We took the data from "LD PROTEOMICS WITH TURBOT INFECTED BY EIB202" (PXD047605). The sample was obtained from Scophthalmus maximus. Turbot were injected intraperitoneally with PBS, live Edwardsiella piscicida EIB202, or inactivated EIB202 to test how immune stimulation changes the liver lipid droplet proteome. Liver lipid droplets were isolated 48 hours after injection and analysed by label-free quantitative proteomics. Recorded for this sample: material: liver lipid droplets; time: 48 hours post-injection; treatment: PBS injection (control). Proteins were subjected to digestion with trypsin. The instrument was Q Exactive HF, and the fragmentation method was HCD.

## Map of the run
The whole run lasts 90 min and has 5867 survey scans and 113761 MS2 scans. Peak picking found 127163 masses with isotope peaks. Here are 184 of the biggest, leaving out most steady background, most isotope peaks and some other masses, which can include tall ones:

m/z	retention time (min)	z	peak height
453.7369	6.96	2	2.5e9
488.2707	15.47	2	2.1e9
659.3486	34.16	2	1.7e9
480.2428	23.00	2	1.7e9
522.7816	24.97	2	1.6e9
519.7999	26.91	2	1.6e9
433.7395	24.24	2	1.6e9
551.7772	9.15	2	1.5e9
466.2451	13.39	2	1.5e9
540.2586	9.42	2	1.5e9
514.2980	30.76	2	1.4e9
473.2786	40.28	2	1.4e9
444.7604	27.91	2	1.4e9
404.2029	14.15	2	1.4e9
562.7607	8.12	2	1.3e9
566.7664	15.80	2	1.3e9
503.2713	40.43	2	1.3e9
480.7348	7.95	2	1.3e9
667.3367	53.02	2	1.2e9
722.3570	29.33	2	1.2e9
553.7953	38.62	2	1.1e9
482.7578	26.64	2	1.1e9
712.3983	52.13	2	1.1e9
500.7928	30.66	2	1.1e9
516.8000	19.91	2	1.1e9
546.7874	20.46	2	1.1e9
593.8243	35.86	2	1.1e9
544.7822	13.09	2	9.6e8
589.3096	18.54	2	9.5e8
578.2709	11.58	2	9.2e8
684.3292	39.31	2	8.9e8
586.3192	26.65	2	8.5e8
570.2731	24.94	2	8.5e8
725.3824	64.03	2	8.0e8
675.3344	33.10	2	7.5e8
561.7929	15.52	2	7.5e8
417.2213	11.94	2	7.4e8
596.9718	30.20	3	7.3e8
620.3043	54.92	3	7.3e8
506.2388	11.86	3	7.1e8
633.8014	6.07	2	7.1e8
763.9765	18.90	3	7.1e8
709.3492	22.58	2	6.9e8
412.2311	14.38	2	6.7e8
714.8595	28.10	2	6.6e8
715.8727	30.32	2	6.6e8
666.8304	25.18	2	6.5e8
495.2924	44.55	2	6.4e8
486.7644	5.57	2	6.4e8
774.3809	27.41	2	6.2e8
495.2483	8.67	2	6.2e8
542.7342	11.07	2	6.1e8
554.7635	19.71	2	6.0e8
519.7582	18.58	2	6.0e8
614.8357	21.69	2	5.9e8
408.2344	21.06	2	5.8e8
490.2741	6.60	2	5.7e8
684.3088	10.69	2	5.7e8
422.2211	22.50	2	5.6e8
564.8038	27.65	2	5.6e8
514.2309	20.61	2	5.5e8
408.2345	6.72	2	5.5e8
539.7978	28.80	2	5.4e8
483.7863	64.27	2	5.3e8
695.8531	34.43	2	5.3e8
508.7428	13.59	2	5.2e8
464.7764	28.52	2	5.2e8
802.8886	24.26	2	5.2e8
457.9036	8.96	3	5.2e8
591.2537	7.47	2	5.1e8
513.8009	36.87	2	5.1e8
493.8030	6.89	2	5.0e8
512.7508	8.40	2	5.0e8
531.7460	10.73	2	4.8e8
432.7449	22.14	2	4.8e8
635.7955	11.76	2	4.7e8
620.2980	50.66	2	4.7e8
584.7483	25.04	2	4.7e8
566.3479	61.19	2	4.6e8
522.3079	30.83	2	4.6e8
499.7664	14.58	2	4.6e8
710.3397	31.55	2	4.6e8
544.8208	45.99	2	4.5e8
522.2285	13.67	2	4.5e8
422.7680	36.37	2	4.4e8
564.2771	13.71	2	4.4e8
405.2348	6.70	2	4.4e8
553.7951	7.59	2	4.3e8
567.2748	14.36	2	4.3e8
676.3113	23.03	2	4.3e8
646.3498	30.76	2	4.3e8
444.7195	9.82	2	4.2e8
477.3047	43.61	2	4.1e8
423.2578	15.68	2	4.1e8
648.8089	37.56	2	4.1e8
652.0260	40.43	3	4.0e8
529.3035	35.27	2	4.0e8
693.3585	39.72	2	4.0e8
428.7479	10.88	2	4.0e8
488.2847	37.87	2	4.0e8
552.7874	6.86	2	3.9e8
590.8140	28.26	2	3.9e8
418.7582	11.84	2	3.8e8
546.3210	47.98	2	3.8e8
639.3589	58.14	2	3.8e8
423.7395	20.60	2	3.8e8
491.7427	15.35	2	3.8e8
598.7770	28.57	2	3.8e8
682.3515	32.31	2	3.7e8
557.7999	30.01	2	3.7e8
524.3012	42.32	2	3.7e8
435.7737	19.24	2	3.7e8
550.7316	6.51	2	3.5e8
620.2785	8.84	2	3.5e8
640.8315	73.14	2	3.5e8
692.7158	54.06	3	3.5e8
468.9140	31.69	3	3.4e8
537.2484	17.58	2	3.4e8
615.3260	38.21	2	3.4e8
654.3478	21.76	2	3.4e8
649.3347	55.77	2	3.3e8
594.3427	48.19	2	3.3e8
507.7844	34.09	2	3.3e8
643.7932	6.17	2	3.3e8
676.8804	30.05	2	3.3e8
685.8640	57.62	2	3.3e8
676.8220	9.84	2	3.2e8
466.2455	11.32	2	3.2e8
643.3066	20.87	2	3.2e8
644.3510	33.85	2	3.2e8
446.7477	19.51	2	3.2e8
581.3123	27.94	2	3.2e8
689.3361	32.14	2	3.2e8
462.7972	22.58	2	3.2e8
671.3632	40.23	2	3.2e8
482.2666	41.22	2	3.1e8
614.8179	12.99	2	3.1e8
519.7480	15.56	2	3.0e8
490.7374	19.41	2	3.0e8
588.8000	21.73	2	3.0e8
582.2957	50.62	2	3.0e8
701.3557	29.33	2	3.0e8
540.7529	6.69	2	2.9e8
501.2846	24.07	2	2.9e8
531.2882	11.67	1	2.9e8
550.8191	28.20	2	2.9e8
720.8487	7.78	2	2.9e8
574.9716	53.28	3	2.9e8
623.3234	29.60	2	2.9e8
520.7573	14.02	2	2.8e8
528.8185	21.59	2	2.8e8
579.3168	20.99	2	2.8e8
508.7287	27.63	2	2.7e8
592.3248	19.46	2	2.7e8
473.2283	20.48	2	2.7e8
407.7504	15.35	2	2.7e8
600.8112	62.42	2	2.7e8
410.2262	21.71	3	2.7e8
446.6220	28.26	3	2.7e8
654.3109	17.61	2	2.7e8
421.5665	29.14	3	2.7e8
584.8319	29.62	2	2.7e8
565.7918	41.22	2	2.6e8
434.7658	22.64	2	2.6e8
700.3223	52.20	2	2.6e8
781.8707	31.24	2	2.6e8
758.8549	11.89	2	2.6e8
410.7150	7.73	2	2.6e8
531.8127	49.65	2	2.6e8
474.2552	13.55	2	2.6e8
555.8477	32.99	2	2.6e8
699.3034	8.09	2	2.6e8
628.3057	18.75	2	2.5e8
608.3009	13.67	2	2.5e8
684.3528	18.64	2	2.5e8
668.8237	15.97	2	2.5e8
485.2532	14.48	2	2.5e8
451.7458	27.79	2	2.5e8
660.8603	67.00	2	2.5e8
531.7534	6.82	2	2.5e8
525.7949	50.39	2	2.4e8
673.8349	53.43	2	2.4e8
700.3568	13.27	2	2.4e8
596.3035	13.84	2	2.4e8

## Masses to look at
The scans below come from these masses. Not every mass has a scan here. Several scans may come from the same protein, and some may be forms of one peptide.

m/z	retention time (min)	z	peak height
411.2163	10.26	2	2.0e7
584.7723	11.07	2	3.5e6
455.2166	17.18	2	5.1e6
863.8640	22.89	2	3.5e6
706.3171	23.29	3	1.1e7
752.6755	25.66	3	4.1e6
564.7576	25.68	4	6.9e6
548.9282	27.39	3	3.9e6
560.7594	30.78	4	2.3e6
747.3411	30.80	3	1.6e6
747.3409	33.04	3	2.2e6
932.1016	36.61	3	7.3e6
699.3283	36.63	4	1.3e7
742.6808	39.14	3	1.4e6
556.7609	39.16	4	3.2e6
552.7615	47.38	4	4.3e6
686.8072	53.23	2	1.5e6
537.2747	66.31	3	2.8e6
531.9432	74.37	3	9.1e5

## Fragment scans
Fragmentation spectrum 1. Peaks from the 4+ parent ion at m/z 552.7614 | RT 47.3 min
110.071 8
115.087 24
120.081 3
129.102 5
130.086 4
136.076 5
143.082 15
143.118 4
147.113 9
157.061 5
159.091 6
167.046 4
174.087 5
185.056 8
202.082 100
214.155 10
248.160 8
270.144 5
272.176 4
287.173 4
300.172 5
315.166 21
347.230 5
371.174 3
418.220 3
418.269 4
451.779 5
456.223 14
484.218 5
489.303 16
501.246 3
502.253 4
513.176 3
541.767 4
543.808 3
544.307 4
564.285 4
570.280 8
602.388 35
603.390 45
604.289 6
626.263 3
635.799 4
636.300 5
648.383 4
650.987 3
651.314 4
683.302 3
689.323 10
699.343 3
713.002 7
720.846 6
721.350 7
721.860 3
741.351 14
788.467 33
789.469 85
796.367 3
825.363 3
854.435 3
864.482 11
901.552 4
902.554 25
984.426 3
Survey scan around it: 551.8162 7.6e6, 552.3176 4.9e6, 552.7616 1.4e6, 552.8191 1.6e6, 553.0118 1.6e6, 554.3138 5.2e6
Assignment: AADMEHLGIMGPMIHADVGDK
Confidence in the match: 0.99
Runners-up: nothing close
Source protein: ferroxidase (SMAX5B_022299, A0A2U9C202)
Assignments:
110.071 → imm. H
115.087 → a2
129.102 → y1-H2O
130.086 → y1-NH3
143.082 → b2
147.113 → y1
371.174 → y7^2+
541.767 → y10^2+
564.285 → y16^3+
570.280 → y11^2+
604.289 → y6
635.799 → y12^2+
636.300 → y12^2+ iso1
650.987 → y18^3+
689.323 → y19^3+
713.002 → y20^3+
720.846 → y14^2+
721.350 → y14^2+ iso1
741.351 → y7
825.363 → b8
854.435 → y8
Apparently also in the isolation window: SNIWLAAVTK/2 at m/z 551.82, with b2 202.082, y2 248.160, b3 315.166, y3 347.230, y4 418.269, y5 489.303, b4 501.246, y6 602.388, y7 788.467, y8 901.552

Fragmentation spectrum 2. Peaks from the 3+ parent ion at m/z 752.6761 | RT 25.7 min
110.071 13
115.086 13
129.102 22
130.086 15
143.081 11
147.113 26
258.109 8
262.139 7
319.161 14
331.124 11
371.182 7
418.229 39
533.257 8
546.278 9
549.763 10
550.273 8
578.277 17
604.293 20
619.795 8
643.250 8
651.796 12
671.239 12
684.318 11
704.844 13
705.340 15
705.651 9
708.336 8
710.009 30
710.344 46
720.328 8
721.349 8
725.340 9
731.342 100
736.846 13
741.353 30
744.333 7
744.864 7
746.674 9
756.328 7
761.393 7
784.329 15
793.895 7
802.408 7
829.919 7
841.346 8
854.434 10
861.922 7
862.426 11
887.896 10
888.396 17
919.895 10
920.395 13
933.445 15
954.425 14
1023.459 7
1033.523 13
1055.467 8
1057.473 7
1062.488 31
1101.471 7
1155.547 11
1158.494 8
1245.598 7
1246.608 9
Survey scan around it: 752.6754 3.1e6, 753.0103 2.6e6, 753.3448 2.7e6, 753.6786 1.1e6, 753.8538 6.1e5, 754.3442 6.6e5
Relative to scan 1, this peptide measures about 47.99 Da heavier. The peaks in common include scan 1's b2, y1, y6, y7, y7^2+ and y8.
Assignment: AADM[Oxidation]EHLGIM[Dioxidation]GPMIHADVGDK
Confidence in the match: 0.55
Runners-up: AADM[Oxidation]EHLGIMGPM[Dioxidation]IHADVGDK, probability 0.35
Same sequence; the site is what is uncertain.
Source protein: ferroxidase (SMAX5B_022299, A0A2U9C202)
Assignments (first sequence):
110.071 → imm. H
115.086 → a2
129.102 → y1-H2O
130.086 → y1-NH3
143.081 → b2
147.113 → y1
258.109 → b3
262.139 → y2
319.161 → y3
371.182 → y7^2+
418.229 → y4
533.257 → y5
604.293 → y6
643.250 → a6
651.796 → y12^2+
671.239 → b6
708.336 → y13^2+
720.328 → b7-CH4SO
731.342 → p-CH4SO^3+
736.846 → y14^2+
741.353 → y7
746.674 → p-H2O^3+
784.329 → b7
841.346 → b8
854.434 → y8
861.922 → y16^2+
862.426 → y16^2+ iso1
919.895 → b17^2+
920.395 → b17^2+ iso1
954.425 → b9
1055.467 → b20^2+
1057.473 → y19^2+

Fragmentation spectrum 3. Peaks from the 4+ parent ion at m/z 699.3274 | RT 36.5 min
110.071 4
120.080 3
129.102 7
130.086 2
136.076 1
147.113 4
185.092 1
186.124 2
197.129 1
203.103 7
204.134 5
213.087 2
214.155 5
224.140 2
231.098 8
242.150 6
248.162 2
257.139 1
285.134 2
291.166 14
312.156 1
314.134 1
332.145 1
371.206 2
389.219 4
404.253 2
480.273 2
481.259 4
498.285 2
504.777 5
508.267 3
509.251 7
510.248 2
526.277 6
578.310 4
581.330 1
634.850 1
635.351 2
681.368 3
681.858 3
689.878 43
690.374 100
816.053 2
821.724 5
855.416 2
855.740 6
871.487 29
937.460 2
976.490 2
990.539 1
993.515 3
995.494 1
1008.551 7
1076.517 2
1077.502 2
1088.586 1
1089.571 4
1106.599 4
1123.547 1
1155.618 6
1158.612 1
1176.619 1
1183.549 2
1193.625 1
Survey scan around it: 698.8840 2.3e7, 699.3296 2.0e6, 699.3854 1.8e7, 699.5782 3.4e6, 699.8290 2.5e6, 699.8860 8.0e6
Assignment: TETPDVYDTKPGETHTYYWYVTK
Confidence in the match: 0.90
Runners-up: nothing close
Source protein: ferroxidase (SMAX5B_022299, A0A2U9C202)
Assignments:
110.071 → imm. H
129.102 → y1-H2O
130.086 → y1-NH3
136.076 → imm. Y
147.113 → y1
203.103 → a2
213.087 → b2-H2O
231.098 → b2
248.162 → y2
314.134 → b3-H2O
332.145 → b3
821.724 → y20^3+
937.460 → y15^2+
1076.517 → y17^2+
1123.547 → y8
1183.549 → y19^2+
Apparently also in the isolation window: QLFHPEQLISGK/2 at m/z 698.88, with y2 204.134, b2 242.150, y3 291.166, b3 389.219, y4 404.253, b4 526.277, y8 871.487, b8 993.515, y9 1008.551, b9 1106.599, y10 1155.618, b10 1193.625

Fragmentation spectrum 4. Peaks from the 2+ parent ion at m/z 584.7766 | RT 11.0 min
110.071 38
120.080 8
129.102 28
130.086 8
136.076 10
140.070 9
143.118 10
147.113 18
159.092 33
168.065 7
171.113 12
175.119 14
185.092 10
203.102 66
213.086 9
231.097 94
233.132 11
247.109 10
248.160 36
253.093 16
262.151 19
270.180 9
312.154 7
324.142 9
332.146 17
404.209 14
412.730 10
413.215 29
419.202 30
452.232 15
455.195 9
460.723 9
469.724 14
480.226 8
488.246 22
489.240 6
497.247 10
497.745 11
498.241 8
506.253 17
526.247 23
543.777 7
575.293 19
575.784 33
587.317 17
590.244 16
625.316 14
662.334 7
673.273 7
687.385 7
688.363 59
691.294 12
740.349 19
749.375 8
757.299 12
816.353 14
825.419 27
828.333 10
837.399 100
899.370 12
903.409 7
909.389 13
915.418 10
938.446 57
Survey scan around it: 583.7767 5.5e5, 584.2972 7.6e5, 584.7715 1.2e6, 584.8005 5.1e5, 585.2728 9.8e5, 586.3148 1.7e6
Relative to scan 3, the neutral mass is about 1625.74 Da lighter. Recurring here: scan 3's b2, b3, y1 and y2.
Assignment: TETPDVYDTK
Confidence in the match: 0.90
Runners-up: nothing close
Source protein: ferroxidase (SMAX5B_022299, A0A2U9C202)
Assignments:
129.102 → y1-H2O
130.086 → y1-NH3
136.076 → imm. Y
147.113 → y1
203.102 → a2
213.086 → b2-H2O
231.097 → b2
248.160 → y2
312.154 → int PDV
332.146 → b3
419.202 → y7^2+
460.723 → y8-H2O^2+
469.724 → y8^2+
526.247 → y4
590.244 → int PDVYD
625.316 → y5
691.294 → int PDVYDT
740.349 → y6
837.399 → y7
938.446 → y8

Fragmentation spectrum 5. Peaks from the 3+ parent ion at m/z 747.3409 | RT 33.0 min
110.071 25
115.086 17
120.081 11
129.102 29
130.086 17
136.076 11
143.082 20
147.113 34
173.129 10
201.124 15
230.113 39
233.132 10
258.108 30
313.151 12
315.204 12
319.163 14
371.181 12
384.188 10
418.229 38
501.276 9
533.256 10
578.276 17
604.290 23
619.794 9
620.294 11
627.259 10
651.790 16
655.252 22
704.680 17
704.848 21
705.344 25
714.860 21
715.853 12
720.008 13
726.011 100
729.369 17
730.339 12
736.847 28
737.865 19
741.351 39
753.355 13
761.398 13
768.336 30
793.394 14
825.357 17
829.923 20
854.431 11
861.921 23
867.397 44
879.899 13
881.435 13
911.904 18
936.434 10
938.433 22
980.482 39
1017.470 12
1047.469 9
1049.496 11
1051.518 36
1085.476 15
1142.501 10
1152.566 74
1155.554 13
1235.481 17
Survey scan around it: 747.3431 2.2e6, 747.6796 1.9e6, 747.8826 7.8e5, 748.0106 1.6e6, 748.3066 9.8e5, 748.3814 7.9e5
Relative to scan 1, this peptide measures about 31.98 Da heavier. Shared peaks include scan 1's b2, b8, y1, y6, y7, y7^2+ and y8. Shifted by that mass, divided by the ion's charge: scan 1's y12^2+ to 651.790, y14^2+ to 736.847.
Assignment: AADMEHLGIM[Oxidation]GPM[Oxidation]IHADVGDK
Confidence in the match: 0.99
Runners-up: nothing close
Source protein: ferroxidase (SMAX5B_022299, A0A2U9C202)
Assignments:
110.071 → imm. H
115.086 → a2
129.102 → y1-H2O
130.086 → y1-NH3
143.082 → b2
147.113 → y1
230.113 → a3
258.108 → b3
319.163 → y3
371.181 → y7^2+
418.229 → y4
533.256 → y5
578.276 → y11^2+
604.290 → y6
619.794 → y12-CH4SO^2+
620.294 → y12-CH4SO^2+ iso1
627.259 → a6
651.790 → y12^2+
655.252 → b6
704.848 → y14-CH4SO^2+
705.344 → y14-CH4SO^2+ iso1
726.011 → p-CH4SO^3+
736.847 → y14^2+
741.351 → y7
768.336 → b7
793.394 → y15^2+
825.357 → b8
829.923 → y16-CH4SO^2+
854.431 → y8
861.921 → y16^2+
911.904 → b17^2+
938.433 → b9
1047.469 → b20^2+
1085.476 → b10
1142.501 → b11
1155.554 → y11

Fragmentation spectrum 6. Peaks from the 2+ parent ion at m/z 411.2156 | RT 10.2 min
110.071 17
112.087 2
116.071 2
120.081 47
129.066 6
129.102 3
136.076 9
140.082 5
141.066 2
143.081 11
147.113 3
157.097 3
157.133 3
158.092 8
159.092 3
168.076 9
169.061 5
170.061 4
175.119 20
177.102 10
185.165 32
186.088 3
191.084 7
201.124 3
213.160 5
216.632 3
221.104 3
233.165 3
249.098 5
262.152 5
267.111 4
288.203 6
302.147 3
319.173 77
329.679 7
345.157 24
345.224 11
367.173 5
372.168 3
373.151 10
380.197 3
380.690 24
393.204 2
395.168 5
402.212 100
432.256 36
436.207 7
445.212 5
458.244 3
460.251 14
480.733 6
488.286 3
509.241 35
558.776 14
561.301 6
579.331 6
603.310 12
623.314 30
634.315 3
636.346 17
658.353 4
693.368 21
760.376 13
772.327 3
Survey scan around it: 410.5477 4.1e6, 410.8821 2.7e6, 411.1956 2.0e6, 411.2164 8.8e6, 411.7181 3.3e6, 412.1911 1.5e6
Assignment: QGGFIGSR
Confidence in the match: 0.99
Runners-up: nothing close
Source protein: ferroxidase (SMAX5B_022299, A0A2U9C202)
Assignments:
112.087 → imm. R-NH3
120.081 → imm. F
158.092 → a2
168.076 → b2-H2O
169.061 → b2-NH3
175.119 → y1
186.088 → b2
216.632 → y4^2+
262.152 → y2
302.147 → y3-NH3
319.173 → y3
372.168 → b4-H2O
373.151 → b4-NH3
402.212 → p-H2O^2+
432.256 → y4
636.346 → y6
693.368 → y7

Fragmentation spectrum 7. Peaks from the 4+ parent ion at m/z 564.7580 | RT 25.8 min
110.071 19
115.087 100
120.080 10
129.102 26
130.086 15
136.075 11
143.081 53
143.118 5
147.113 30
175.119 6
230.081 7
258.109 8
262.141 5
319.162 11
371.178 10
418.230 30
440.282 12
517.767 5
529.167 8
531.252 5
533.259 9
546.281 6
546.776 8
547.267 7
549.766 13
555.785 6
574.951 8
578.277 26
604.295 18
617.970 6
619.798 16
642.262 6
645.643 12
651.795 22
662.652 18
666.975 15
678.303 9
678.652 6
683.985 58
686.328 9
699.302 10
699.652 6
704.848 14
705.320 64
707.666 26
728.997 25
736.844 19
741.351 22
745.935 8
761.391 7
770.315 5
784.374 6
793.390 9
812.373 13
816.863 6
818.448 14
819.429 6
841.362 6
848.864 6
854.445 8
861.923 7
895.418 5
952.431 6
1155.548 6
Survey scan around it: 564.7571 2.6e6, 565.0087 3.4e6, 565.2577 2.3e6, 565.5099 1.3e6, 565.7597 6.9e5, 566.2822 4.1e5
Assignment: AADM[Oxidation]EHLGIMGPM[Dioxidation]IHADVGDK
Confidence in the match: 0.35
Runners-up: AADM[Oxidation]EHLGIM[Dioxidation]GPMIHADVGDK, probability 0.35; AADMEHLGIM[Dioxidation]GPM[Oxidation]IHADVGDK, probability 0.15
Same sequence; the site is what is uncertain.
Source protein: ferroxidase (SMAX5B_022299, A0A2U9C202)
Assignments (first sequence):
110.071 → imm. H
115.087 → a2
129.102 → y1-H2O
130.086 → y1-NH3
143.081 → b2
147.113 → y1
258.109 → b3
262.141 → y2
319.162 → y3
371.178 → y7^2+
418.230 → y4
533.259 → y5
574.951 → y16^3+
604.295 → y6
617.970 → y17^3+
651.795 → y12^2+
666.975 → y18^3+
705.320 → y19^3+
728.997 → y20^3+
736.844 → y14^2+
741.351 → y7
784.374 → y15-H2O^2+
793.390 → y15^2+
841.362 → b8
854.445 → y8
861.923 → y16^2+

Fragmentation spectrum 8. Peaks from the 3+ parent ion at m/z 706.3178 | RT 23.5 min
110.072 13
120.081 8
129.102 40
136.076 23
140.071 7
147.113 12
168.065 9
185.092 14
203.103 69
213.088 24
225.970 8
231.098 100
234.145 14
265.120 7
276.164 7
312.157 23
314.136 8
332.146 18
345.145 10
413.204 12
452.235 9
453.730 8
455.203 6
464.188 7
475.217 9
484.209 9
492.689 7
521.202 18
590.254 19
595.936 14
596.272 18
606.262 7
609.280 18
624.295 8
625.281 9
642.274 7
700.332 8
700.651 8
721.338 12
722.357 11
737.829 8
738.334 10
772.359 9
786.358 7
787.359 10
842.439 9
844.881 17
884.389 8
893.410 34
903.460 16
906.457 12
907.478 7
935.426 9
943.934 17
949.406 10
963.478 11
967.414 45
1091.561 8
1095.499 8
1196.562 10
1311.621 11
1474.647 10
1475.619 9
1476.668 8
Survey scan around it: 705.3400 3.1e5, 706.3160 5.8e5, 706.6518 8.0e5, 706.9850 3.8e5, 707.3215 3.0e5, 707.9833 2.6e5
Compared with scan 3, the neutral mass is about 677.35 Da lighter. The peaks in common include scan 3's b2 and b3. Moved by the same mass, divided by the ion's charge: scan 3's y17^2+ to 737.829 (y12^2+ here), y19^2+ to 844.881 (y14^2+ here), y20^3+ to 595.936 (y15^3+ here).
Assignment: TETPDVYDTKPGETHTYY
Confidence in the match: 0.99
Runners-up: nothing close
Source protein: ferroxidase (SMAX5B_022299, A0A2U9C202)
Assignments:
110.072 → imm. H
136.076 → imm. Y
203.103 → a2
213.088 → b2-H2O
231.098 → b2
265.120 → int TY
312.157 → int PDV
314.136 → b3-H2O
332.146 → b3
345.145 → y2
413.204 → int TPDV
475.217 → int PDVY
484.209 → y8^2+
595.936 → y15^3+
596.272 → y15^3+ iso1
624.295 → b11^2+
625.281 → b6-H2O
700.651 → p-NH3^3+
737.829 → y12^2+
738.334 → y12^2+ iso1
787.359 → y13^2+
844.881 → y14^2+
884.389 → y15-H2O^2+
893.410 → y15^2+
935.426 → y16-NH3^2+
943.934 → y16^2+
949.406 → y8-H2O
967.414 → y8
1095.499 → y9
1196.562 → y10
1474.647 → y12

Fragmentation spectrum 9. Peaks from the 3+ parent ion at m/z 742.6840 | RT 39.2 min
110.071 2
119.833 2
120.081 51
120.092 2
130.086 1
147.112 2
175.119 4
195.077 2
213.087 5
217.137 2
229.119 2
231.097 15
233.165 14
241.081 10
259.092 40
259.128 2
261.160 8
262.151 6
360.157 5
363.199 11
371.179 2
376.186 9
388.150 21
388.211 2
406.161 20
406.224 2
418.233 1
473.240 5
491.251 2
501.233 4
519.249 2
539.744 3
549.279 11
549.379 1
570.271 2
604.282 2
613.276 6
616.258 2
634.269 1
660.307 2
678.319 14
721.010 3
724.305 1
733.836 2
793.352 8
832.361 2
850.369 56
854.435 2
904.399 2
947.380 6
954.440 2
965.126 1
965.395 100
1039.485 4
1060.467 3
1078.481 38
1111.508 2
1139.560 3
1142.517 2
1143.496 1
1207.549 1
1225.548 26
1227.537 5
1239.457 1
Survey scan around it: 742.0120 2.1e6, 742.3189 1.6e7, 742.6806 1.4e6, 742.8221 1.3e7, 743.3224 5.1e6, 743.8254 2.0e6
Assignment: AADM[Oxidation]EHLGIMGPMIHADVGDK with an M+2 precursor
Confidence in the match: 0.30
Runners-up: AADMEHLGIM[Oxidation]GPMIHADVGDK with an M+2 precursor, probability 0.25; anything else, probability 0.45
Same sequence; the site is what is uncertain.
Source protein: ferroxidase (SMAX5B_022299, A0A2U9C202), if the peptide is right
Assignments (first sequence):
110.071 → imm. H
130.086 → y1-NH3
147.112 → y1
371.179 → y7^2+
418.233 → y4
570.271 → y11^2+
604.282 → y6
854.435 → y8
954.440 → b9
1139.560 → y11
1142.517 → b11

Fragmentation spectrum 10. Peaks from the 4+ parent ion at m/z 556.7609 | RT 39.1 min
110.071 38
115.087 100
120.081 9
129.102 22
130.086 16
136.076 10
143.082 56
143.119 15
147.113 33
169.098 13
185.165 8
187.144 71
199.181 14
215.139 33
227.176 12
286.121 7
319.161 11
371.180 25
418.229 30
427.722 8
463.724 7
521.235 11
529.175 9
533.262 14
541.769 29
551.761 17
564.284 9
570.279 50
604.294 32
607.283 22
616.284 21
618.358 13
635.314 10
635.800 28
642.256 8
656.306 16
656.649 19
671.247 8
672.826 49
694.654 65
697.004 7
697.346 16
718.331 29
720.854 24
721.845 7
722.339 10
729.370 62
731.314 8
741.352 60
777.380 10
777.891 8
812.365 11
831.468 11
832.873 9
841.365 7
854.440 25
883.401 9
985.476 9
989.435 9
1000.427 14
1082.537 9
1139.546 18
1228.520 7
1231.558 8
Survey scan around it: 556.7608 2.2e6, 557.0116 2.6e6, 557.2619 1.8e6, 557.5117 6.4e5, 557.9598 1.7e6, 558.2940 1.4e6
Compared with scan 5, this peptide measures about 15.99 Da lighter. The peaks in common include scan 5's y1, y3, y4, y5, y6, y7, y7^2+ and y8. Moved by the same mass, divided by the ion's charge: that scan's y11 to 1139.546, y11^2+ to 570.279.
Assignment: AADM[Oxidation]EHLGIMGPMIHADVGDK
Confidence in the match: 0.99
Runners-up: nothing close
Source protein: ferroxidase (SMAX5B_022299, A0A2U9C202)
Assignments:
110.071 → imm. H
115.087 → a2
129.102 → y1-H2O
130.086 → y1-NH3
143.082 → b2
147.113 → y1
286.121 → int MGP
319.161 → y3
371.180 → y7^2+
418.229 → y4
427.722 → y8^2+
529.175 → int DM[Oxidation]EH
533.262 → y5
541.769 → y10^2+
564.284 → y16^3+
570.279 → y11^2+
604.294 → y6
635.800 → y12^2+
656.306 → y18^3+
671.247 → b6
694.654 → y19^3+
718.331 → y20^3+
720.854 → y14^2+
741.352 → y7
854.440 → y8
985.476 → y9
1082.537 → y10
1139.546 → y11

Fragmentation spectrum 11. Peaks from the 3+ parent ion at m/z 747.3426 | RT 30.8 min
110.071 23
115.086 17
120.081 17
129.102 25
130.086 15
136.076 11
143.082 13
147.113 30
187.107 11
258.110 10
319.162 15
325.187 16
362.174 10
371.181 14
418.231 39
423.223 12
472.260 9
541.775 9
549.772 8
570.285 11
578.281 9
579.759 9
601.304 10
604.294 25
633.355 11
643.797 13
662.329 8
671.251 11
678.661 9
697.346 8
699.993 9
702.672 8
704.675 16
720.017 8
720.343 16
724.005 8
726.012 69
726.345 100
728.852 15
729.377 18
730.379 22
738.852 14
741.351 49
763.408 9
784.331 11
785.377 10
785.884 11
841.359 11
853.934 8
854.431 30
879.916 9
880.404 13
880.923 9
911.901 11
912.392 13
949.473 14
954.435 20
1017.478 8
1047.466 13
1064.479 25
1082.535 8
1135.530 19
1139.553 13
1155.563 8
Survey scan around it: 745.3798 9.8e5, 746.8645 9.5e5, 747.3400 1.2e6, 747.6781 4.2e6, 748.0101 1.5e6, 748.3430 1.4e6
Same precursor as scan 5, but 2 min earlier. A modification may sit on another residue here, which would move the fragments between the two sites. Recurring here: that scan's b20^2+, y1, y3, y4, y6, y7, y7^2+ and y8.
Assignment: AADM[Oxidation]EHLGIM[Oxidation]GPMIHADVGDK
Confidence in the match: 0.98
Runners-up: nothing close
Source protein: ferroxidase (SMAX5B_022299, A0A2U9C202)
Assignments:
110.071 → imm. H
115.086 → a2
129.102 → y1-H2O
130.086 → y1-NH3
143.082 → b2
147.113 → y1
258.110 → b3
319.162 → y3
362.174 → y7-H2O^2+
371.181 → y7^2+
418.231 → y4
541.775 → y10^2+
570.285 → y11^2+
579.759 → b11^2+
604.294 → y6
643.797 → y12^2+
671.251 → b6
720.343 → y14-NH3^2+
726.012 → p-CH4SO^3+
726.345 → p-CH4SO^3+ iso1
728.852 → y14^2+
741.351 → y7
784.331 → b7
841.359 → b8
853.934 → y16^2+
854.431 → y8
911.901 → b17^2+
954.435 → b9
1047.466 → b20^2+
1082.535 → y10
1139.553 → y11

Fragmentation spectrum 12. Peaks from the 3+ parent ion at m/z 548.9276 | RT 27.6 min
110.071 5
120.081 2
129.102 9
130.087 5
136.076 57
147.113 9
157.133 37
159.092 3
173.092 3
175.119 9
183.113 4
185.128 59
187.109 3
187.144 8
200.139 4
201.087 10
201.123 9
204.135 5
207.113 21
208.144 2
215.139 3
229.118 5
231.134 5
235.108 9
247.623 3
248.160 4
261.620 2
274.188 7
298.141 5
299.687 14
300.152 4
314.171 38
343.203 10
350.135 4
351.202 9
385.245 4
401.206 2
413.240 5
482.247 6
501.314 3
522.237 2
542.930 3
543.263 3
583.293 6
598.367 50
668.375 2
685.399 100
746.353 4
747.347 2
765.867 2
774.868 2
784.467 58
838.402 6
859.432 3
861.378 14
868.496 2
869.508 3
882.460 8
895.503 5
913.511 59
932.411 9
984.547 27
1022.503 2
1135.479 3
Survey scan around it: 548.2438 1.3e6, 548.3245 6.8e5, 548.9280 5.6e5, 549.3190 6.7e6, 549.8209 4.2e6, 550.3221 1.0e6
Assignment: PGETHTYYWYVTK
Confidence in the match: 0.40
Runners-up: anything else, probability 0.60
Source protein: ferroxidase (SMAX5B_022299, A0A2U9C202), if the peptide is right
Assignments:
110.071 → imm. H
129.102 → y1-H2O
130.087 → y1-NH3
136.076 → imm. Y
147.113 → y1
159.092 → imm. W
231.134 → y2-NH3
248.160 → y2
261.620 → b5^2+
522.237 → b5
542.930 → p-H2O^3+
543.263 → p-NH3^3+
859.432 → y6
1022.503 → y7
1135.479 → b9

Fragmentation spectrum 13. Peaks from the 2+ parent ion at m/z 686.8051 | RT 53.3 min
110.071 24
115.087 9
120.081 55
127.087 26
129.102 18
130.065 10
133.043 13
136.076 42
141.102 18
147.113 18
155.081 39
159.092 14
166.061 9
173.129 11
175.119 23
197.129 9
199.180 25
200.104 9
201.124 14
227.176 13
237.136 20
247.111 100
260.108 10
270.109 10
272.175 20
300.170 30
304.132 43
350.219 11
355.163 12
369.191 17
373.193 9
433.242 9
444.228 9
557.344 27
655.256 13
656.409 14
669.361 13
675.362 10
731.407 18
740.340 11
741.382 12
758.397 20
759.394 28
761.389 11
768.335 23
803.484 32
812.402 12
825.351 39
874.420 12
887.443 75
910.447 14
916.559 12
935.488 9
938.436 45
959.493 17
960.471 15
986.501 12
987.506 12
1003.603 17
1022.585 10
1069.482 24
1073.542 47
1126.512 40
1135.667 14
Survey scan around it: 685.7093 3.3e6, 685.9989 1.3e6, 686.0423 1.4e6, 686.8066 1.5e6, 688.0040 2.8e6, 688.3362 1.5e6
Compared with scan 5, this peptide measures about 867.41 Da lighter. Recurring here: that scan's b6, b7, b8 and b9.
Assignment: AADMEHLGIMGPM
Confidence in the match: 0.99
Runners-up: nothing close
Source protein: ferroxidase (SMAX5B_022299, A0A2U9C202)
Assignments:
110.071 → imm. H
115.087 → a2
247.111 → y2
304.132 → y3
655.256 → b6
740.340 → a7
768.335 → b7
825.351 → b8
910.447 → a9
938.436 → b9
1069.482 → b10
1126.512 → b11

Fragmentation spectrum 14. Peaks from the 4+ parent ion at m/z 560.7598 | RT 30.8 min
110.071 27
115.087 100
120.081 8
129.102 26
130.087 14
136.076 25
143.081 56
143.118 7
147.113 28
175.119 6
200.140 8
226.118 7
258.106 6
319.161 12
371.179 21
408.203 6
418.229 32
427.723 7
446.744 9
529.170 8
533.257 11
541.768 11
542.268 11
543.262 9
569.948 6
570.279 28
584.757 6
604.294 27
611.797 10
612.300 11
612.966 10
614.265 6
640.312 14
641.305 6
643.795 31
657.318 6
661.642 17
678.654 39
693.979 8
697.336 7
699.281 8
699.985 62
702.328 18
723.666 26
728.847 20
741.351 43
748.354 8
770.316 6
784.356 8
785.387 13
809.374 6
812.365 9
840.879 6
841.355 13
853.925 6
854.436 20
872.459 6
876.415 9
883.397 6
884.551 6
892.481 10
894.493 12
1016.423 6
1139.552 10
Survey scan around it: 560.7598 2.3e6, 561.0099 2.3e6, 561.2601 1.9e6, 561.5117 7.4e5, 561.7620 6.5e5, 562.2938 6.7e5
Same neutral mass as scan 11, in a different charge state and at about the same time. The peaks in common include scan 11's y7^2+, y8, y10^2+, y11, y11^2+, y12^2+, y14^2+ and y16^2+.
Assignment: AADM[Oxidation]EHLGIM[Oxidation]GPMIHADVGDK
Confidence in the match: 0.99
Runners-up: nothing close
Source protein: ferroxidase (SMAX5B_022299, A0A2U9C202)
Assignments:
110.071 → imm. H
115.087 → a2
129.102 → y1-H2O
130.087 → y1-NH3
143.081 → b2
147.113 → y1
258.106 → b3
319.161 → y3
371.179 → y7^2+
418.229 → y4
427.723 → y8^2+
529.170 → int DM[Oxidation]EH
533.257 → y5
541.768 → y10^2+
542.268 → y10^2+ iso1
570.279 → y11^2+
604.294 → y6
611.797 → y12-CH4SO^2+
612.300 → y12-CH4SO^2+ iso1
643.795 → y12^2+
661.642 → y18^3+
699.985 → y19^3+
723.666 → y20^3+
728.847 → y14^2+
741.351 → y7
785.387 → y15^2+
841.355 → b8
853.925 → y16^2+
854.436 → y8
1139.552 → y11

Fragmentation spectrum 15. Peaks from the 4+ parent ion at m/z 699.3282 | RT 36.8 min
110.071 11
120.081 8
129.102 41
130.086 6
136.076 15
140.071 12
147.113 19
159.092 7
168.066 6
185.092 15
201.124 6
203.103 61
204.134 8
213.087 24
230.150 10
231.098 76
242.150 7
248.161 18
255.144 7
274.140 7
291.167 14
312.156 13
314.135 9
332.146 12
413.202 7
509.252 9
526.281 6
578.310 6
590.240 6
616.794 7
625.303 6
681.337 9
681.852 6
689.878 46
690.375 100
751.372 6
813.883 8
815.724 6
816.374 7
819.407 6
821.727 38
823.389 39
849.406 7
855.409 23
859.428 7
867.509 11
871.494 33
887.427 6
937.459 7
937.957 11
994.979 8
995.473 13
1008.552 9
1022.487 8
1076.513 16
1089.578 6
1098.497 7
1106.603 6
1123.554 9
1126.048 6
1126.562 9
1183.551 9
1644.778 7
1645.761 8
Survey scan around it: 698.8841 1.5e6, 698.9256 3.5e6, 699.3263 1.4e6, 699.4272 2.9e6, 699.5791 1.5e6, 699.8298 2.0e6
The same precursor as scan 3 and at about the same time. Shared peaks include that scan's b3, y1, y2, y8, y15^2+, y17^2+, y19^2+ and y20^3+.
Assignment: TETPDVYDTKPGETHTYYWYVTK
Confidence in the match: 0.99
Runners-up: nothing close
Source protein: ferroxidase (SMAX5B_022299, A0A2U9C202)
Assignments:
110.071 → imm. H
129.102 → y1-H2O
130.086 → y1-NH3
136.076 → imm. Y
147.113 → y1
159.092 → imm. W
201.124 → int VT
203.103 → a2
213.087 → b2-H2O
230.150 → y2-H2O
231.098 → b2
248.161 → y2
312.156 → int PDV
314.135 → b3-H2O
332.146 → b3
413.202 → int TPDV
625.303 → y15^3+
681.337 → y10^2+
813.883 → y13-H2O^2+
821.727 → y20^3+
855.409 → y21^3+
859.428 → y6
937.459 → y15^2+
937.957 → y15^2+ iso1
994.979 → y16^2+
995.473 → y16^2+ iso1
1022.487 → y7
1076.513 → y17^2+
1123.554 → y8
1126.048 → y18^2+
1183.551 → y19^2+
1644.778 → y13
Apparently also in the isolation window: QLFHPEQLISGK/2 at m/z 698.88, with y2 204.134, b2 242.150, y3 291.167, b4 526.281, y8 871.494, y9 1008.552, b9 1106.603

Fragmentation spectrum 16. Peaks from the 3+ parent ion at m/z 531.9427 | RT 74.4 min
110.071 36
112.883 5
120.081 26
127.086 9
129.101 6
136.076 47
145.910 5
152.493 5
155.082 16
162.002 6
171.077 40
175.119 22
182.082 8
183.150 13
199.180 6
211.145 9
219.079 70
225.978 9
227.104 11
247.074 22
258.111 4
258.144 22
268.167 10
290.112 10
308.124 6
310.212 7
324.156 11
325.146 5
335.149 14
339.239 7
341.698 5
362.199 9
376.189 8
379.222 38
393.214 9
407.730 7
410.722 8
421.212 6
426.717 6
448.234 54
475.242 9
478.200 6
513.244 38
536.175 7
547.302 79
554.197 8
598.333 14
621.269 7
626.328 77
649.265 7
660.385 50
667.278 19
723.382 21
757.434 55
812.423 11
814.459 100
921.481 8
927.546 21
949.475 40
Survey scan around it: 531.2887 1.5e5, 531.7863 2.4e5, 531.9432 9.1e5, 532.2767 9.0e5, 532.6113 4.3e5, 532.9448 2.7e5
Assignment: DMYSGLIGPLVIC[Carbamidomethyl]R
Confidence in the match: 0.99
Runners-up: nothing close
Source protein: ferroxidase (SMAX5B_022299, A0A2U9C202)
Assignments:
127.086 → int GP-CO
136.076 → imm. Y
155.082 → int GP
175.119 → y1
183.150 → int PL-CO
211.145 → int PL
219.079 → a2
247.074 → b2
258.144 → int SGL
268.167 → int IGP
290.112 → int YSG-H2O
308.124 → int YSG
310.212 → int PLV
335.149 → y2
379.222 → y6^2+
407.730 → y7^2+
448.234 → y3
536.175 → b5-H2O
547.302 → y4
554.197 → b5
649.265 → b6-H2O
660.385 → y5
667.278 → b6
757.434 → y6
814.459 → y7
927.546 → y8

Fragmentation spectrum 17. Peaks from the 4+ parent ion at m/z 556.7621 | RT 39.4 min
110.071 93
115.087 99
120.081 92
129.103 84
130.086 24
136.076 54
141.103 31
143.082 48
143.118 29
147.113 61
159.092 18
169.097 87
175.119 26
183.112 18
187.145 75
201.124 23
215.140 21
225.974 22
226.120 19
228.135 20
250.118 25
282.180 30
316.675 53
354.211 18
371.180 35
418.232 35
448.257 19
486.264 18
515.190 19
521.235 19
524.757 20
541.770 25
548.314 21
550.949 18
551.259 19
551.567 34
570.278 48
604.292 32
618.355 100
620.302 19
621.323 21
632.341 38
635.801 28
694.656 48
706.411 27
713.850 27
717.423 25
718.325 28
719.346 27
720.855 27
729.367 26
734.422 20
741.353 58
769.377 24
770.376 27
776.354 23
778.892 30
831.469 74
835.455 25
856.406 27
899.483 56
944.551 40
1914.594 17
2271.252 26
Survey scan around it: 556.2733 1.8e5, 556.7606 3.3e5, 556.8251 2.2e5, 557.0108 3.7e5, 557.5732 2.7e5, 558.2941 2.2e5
The same precursor as scan 10 and at about the same time. The peaks in common include scan 10's y7, y7^2+, y10^2+, y11^2+, y12^2+, y14^2+, y19^3+ and y20^3+.
Assignment: AADM[Oxidation]EHLGIMGPMIHADVGDK
Confidence in the match: 0.98
Runners-up: nothing close
Source protein: ferroxidase (SMAX5B_022299, A0A2U9C202)
Assignments:
110.071 → imm. H
115.087 → a2
129.103 → y1-H2O
130.086 → y1-NH3
143.082 → b2
147.113 → y1
371.180 → y7^2+
418.232 → y4
541.770 → y10^2+
570.278 → y11^2+
604.292 → y6
635.801 → y12^2+
694.656 → y19^3+
718.325 → y20^3+
720.855 → y14^2+
741.353 → y7

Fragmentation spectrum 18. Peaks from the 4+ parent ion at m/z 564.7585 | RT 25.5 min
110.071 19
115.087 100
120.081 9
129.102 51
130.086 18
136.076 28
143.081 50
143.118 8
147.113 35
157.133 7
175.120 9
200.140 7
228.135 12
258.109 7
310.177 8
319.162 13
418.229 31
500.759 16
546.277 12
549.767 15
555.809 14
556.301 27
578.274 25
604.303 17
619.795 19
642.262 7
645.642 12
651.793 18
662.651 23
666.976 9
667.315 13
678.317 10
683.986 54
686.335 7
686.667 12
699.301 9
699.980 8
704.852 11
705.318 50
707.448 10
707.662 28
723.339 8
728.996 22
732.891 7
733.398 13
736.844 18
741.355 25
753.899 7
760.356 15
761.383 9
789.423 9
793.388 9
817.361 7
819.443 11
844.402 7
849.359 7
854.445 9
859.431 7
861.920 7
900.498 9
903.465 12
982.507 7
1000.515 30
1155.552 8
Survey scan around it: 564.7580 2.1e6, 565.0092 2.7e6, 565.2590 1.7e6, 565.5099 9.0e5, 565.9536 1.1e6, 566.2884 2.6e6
Assignment: AADM[Oxidation]EHLGIMGPM[Dioxidation]IHADVGDK
Confidence in the match: 0.30
Runners-up: AADM[Oxidation]EHLGIM[Dioxidation]GPMIHADVGDK, probability 0.30; AADMEHLGIM[Dioxidation]GPM[Oxidation]IHADVGDK, probability 0.30; anything else, probability 0.10
Same sequence; the site is what is uncertain.
Source protein: ferroxidase (SMAX5B_022299, A0A2U9C202)
Assignments (first sequence):
110.071 → imm. H
115.087 → a2
129.102 → y1-H2O
130.086 → y1-NH3
143.081 → b2
147.113 → y1
258.109 → b3
319.162 → y3
418.229 → y4
604.303 → y6
651.793 → y12^2+
666.976 → y18^3+
667.315 → y18^3+ iso1
705.318 → y19^3+
723.339 → y7-H2O
728.996 → y20^3+
736.844 → y14^2+
741.355 → y7
793.388 → y15^2+
854.445 → y8
861.920 → y16^2+

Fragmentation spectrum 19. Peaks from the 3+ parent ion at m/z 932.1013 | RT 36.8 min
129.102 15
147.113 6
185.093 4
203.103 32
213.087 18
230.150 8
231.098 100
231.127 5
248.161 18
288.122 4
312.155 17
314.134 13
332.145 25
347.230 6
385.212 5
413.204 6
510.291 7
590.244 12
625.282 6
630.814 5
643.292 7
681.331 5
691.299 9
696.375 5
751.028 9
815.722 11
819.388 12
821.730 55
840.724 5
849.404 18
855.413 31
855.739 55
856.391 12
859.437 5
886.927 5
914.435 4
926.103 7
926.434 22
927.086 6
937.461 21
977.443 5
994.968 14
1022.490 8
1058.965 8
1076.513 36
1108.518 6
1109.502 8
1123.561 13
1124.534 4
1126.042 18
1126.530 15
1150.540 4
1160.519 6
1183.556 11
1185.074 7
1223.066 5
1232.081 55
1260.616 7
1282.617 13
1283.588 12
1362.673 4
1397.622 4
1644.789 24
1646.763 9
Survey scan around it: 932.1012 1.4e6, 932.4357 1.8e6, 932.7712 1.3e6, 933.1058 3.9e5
Same neutral mass as scan 3, at another charge and at about the same time. The peaks in common include scan 3's b2, b3, y1, y2, y8, y15^2+, y17^2+ and y19^2+.
Assignment: TETPDVYDTKPGETHTYYWYVTK
Confidence in the match: 0.99
Runners-up: nothing close
Source protein: ferroxidase (SMAX5B_022299, A0A2U9C202)
Assignments:
129.102 → y1-H2O
147.113 → y1
203.103 → a2
213.087 → b2-H2O
230.150 → y2-H2O
231.098 → b2
248.161 → y2
288.122 → int GET
312.155 → int PDV
314.134 → b3-H2O
332.145 → b3
347.230 → y3
413.204 → int TPDV
510.291 → y4
590.244 → int PDVYD
625.282 → b6-H2O
630.814 → y9^2+
643.292 → b6
681.331 → y10^2+
691.299 → int PDVYDT
696.375 → y5
859.437 → y6
886.927 → y14^2+
926.103 → p-H2O^3+
926.434 → p-NH3^3+
937.461 → y15^2+
994.968 → y16^2+
1022.490 → y7
1076.513 → y17^2+
1123.561 → y8
1126.042 → y18^2+
1150.540 → b10
1183.556 → y19^2+
1223.066 → y20-H2O^2+
1232.081 → y20^2+
1260.616 → y9
1282.617 → y21^2+
1644.789 → y13

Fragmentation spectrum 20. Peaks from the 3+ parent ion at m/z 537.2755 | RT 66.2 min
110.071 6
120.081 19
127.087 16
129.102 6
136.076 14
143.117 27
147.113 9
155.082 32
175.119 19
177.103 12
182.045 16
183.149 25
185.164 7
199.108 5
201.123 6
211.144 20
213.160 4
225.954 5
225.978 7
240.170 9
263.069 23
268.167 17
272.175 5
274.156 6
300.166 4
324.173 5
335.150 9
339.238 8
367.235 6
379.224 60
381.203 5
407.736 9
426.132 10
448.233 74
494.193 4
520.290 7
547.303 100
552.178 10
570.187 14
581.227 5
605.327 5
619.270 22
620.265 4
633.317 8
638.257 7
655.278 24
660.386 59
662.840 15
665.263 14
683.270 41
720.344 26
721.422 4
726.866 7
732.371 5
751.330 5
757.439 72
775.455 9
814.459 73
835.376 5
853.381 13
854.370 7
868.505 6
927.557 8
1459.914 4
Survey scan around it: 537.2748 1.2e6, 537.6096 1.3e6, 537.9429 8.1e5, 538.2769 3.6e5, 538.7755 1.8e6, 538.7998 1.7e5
Relative to scan 16, this peptide measures about 16.00 Da heavier. Recurring here: that scan's y3, y4, y5, y6, y6^2+, y7, y7^2+ and y8. Moved by the same mass: scan 16's b2 to 263.069, b5 to 570.187, b6 to 683.270.
Assignment: DM[Oxidation]YSGLIGPLVIC[Carbamidomethyl]R
Confidence in the match: 0.99
Runners-up: nothing close
Source protein: ferroxidase (SMAX5B_022299, A0A2U9C202)
Assignments:
127.087 → int GP-CO
136.076 → imm. Y
155.082 → int GP
175.119 → y1
183.149 → int PL-CO
185.164 → int LV-CO
211.144 → int PL
213.160 → int LV
263.069 → b2
268.167 → int IGP
274.156 → y4^2+
335.150 → y2
367.235 → int GPLV
379.224 → y6^2+
407.736 → y7^2+
426.132 → b3
448.233 → y3
547.303 → y4
552.178 → b5-H2O
570.187 → b5
619.270 → b6-CH4SO
655.278 → a6
660.386 → y5
665.263 → b6-H2O
683.270 → b6
757.439 → y6
814.459 → y7
835.376 → b8-H2O
853.381 → b8
927.557 → y8

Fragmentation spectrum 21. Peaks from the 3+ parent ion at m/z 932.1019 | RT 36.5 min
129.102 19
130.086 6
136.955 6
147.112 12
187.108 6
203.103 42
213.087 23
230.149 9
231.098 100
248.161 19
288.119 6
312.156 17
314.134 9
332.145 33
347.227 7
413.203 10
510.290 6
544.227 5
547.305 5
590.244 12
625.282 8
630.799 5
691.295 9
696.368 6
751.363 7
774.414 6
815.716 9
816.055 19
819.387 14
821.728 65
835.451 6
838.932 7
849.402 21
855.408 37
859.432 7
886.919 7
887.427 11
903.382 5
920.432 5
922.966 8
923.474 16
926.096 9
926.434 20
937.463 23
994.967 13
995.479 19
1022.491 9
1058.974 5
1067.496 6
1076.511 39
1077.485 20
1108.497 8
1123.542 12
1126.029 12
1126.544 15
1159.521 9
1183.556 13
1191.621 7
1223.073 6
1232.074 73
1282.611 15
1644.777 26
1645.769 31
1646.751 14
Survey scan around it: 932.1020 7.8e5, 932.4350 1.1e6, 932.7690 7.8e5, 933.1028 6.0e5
The same neutral mass as scan 15, in a different charge state and at about the same time. The peaks in common include scan 15's y7, y8, y13, y15^2+, y16^2+, y17^2+, y18^2+ and y19^2+.
Assignment: TETPDVYDTKPGETHTYYWYVTK
Confidence in the match: 0.99
Runners-up: nothing close
Source protein: ferroxidase (SMAX5B_022299, A0A2U9C202)
Assignments:
129.102 → y1-H2O
130.086 → y1-NH3
147.112 → y1
203.103 → a2
213.087 → b2-H2O
230.149 → y2-H2O
231.098 → b2
248.161 → y2
288.119 → int GET
312.156 → int PDV
314.134 → b3-H2O
332.145 → b3
347.227 → y3
413.203 → int TPDV
510.290 → y4
544.227 → b5
590.244 → int PDVYD
625.282 → b6-H2O
630.799 → y9^2+
691.295 → int PDVYDT
696.368 → y5
859.432 → y6
886.919 → b16^2+
887.427 → b16^2+ iso1
903.382 → b8-H2O
926.096 → p-H2O^3+
926.434 → p-NH3^3+
937.463 → y15^2+
994.967 → y16^2+
1022.491 → y7
1067.496 → y17-H2O^2+
1076.511 → y17^2+
1123.542 → y8
1126.029 → y18^2+
1183.556 → y19^2+
1223.073 → y20-H2O^2+
1232.074 → y20^2+
1282.611 → y21^2+
1644.777 → y13
1645.769 → y13 iso1

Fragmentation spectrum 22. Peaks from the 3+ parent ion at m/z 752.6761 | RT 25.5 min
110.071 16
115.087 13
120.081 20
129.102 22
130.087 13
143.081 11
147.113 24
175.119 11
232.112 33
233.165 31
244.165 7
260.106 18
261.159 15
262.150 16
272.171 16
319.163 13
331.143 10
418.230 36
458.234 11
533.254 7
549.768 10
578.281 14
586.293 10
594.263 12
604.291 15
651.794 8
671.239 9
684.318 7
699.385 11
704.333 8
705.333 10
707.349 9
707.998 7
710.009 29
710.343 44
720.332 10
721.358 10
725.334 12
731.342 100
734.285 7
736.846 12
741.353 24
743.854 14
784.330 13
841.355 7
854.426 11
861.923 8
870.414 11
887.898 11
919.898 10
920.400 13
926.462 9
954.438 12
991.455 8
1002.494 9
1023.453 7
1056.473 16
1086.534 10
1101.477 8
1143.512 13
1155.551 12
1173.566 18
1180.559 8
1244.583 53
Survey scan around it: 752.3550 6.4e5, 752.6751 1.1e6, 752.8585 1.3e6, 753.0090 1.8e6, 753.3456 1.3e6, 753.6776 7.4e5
Against scan 14, the neutral mass is about 16.00 Da heavier. The peaks in common include that scan's b8, y1, y3, y4, y5, y6, y7 and y8. Shifted by that mass, divided by the ion's charge: that scan's y12^2+ to 651.794, y14^2+ to 736.846, y16^2+ to 861.923.
Assignment: AADM[Oxidation]EHLGIM[Dioxidation]GPMIHADVGDK
Confidence in the match: 0.55
Runners-up: AADM[Oxidation]EHLGIMGPM[Dioxidation]IHADVGDK, probability 0.35
Same sequence; the site is what is uncertain.
Source protein: ferroxidase (SMAX5B_022299, A0A2U9C202)
Assignments (first sequence):
110.071 → imm. H
115.087 → a2
129.102 → y1-H2O
130.087 → y1-NH3
143.081 → b2
147.113 → y1
319.163 → y3
418.230 → y4
533.254 → y5
586.293 → y6-H2O
604.291 → y6
651.794 → y12^2+
671.239 → b6
720.332 → b7-CH4SO
731.342 → p-CH4SO^3+
736.846 → y14^2+
741.353 → y7
784.330 → b7
841.355 → b8
854.426 → y8
861.923 → y16^2+
919.898 → b17^2+
920.400 → b17^2+ iso1
954.438 → b9
991.455 → y18-NH3^2+

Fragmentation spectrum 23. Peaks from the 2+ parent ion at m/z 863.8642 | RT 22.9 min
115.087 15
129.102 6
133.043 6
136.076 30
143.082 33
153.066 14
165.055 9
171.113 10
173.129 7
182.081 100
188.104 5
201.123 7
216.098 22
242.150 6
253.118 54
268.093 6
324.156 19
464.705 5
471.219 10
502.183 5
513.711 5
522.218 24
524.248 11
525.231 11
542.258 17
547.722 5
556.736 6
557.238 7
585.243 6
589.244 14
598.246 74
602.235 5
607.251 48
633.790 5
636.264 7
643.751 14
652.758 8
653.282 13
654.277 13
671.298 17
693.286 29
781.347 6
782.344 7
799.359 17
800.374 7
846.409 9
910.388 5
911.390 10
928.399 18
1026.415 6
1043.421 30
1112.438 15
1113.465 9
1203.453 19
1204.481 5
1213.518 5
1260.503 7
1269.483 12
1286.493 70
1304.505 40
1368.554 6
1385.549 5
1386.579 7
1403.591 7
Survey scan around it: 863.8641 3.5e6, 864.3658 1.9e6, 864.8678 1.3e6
Assignment: NTGPTAEQEDC[Carbamidomethyl]TVAAY
Confidence in the match: 0.99
Runners-up: nothing close
Source protein: ferroxidase (SMAX5B_022299, A0A2U9C202)
Assignments:
115.087 → int AA-CO
133.043 → imm. C(cam)
136.076 → imm. Y
143.082 → int AA
171.113 → int VA
173.129 → int TV-CO
182.081 → y1
188.104 → a2
201.123 → int TV
216.098 → b2
242.150 → int VAA
253.118 → y2
324.156 → y3
471.219 → b5
524.248 → b6-H2O
525.231 → b6-NH3
542.258 → b6
653.282 → b7-H2O
654.277 → b7-NH3
671.298 → b7
781.347 → b8-H2O
799.359 → b8
910.388 → b9-H2O
928.399 → b9
1043.421 → b10
1203.453 → b11
1286.493 → b12-H2O
1304.505 → b12

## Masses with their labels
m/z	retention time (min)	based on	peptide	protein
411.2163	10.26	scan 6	QGGFIGSR	ferroxidase (A0A2U9C202)
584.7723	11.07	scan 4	TETPDVYDTK	ferroxidase (A0A2U9C202)
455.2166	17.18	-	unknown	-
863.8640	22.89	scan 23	NTGPTAEQEDC[Carbamidomethyl]TVAAY	ferroxidase (A0A2U9C202)
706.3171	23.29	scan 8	TETPDVYDTKPGETHTYY	ferroxidase (A0A2U9C202)
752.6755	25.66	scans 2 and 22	AADM[Oxidation]EHLGIM[Dioxidation]GPMIHADVGDK (site uncertain)	ferroxidase (A0A2U9C202)
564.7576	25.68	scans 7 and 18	AADM[Oxidation]EHLGIMGPM[Dioxidation]IHADVGDK (site uncertain)	ferroxidase (A0A2U9C202)
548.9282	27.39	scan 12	PGETHTYYWYVTK (only a guess)	ferroxidase (A0A2U9C202), if the peptide is right
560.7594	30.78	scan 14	AADM[Oxidation]EHLGIM[Oxidation]GPMIHADVGDK	ferroxidase (A0A2U9C202)
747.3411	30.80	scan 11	AADM[Oxidation]EHLGIM[Oxidation]GPMIHADVGDK	ferroxidase (A0A2U9C202)
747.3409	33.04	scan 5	AADMEHLGIM[Oxidation]GPM[Oxidation]IHADVGDK	ferroxidase (A0A2U9C202)
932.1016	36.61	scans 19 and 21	TETPDVYDTKPGETHTYYWYVTK	ferroxidase (A0A2U9C202)
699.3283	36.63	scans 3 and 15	TETPDVYDTKPGETHTYYWYVTK	ferroxidase (A0A2U9C202)
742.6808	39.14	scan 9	AADM[Oxidation]EHLGIMGPMIHADVGDK with an M+2 precursor (only a guess)	ferroxidase (A0A2U9C202), if the peptide is right
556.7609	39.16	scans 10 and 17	AADM[Oxidation]EHLGIMGPMIHADVGDK	ferroxidase (A0A2U9C202)
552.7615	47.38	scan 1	AADMEHLGIMGPMIHADVGDK	ferroxidase (A0A2U9C202)
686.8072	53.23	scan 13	AADMEHLGIMGPM	ferroxidase (A0A2U9C202)
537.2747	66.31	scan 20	DM[Oxidation]YSGLIGPLVIC[Carbamidomethyl]R	ferroxidase (A0A2U9C202)
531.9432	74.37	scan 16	DMYSGLIGPLVIC[Carbamidomethyl]R	ferroxidase (A0A2U9C202)

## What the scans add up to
- Scans 1, 2, 3, 4, 5, 6, 7, 8, 10, 11, 13, 14, 15, 16, 17, 18, 19, 20, 21, 22 and 23: 8 peptides of ferroxidase (SMAX5B_022299, A0A2U9C202). These scans cover residues 771-778, 799-819, 841-879 and 888-901 of its 1073 residues. Scans 9 and 12 may belong here too.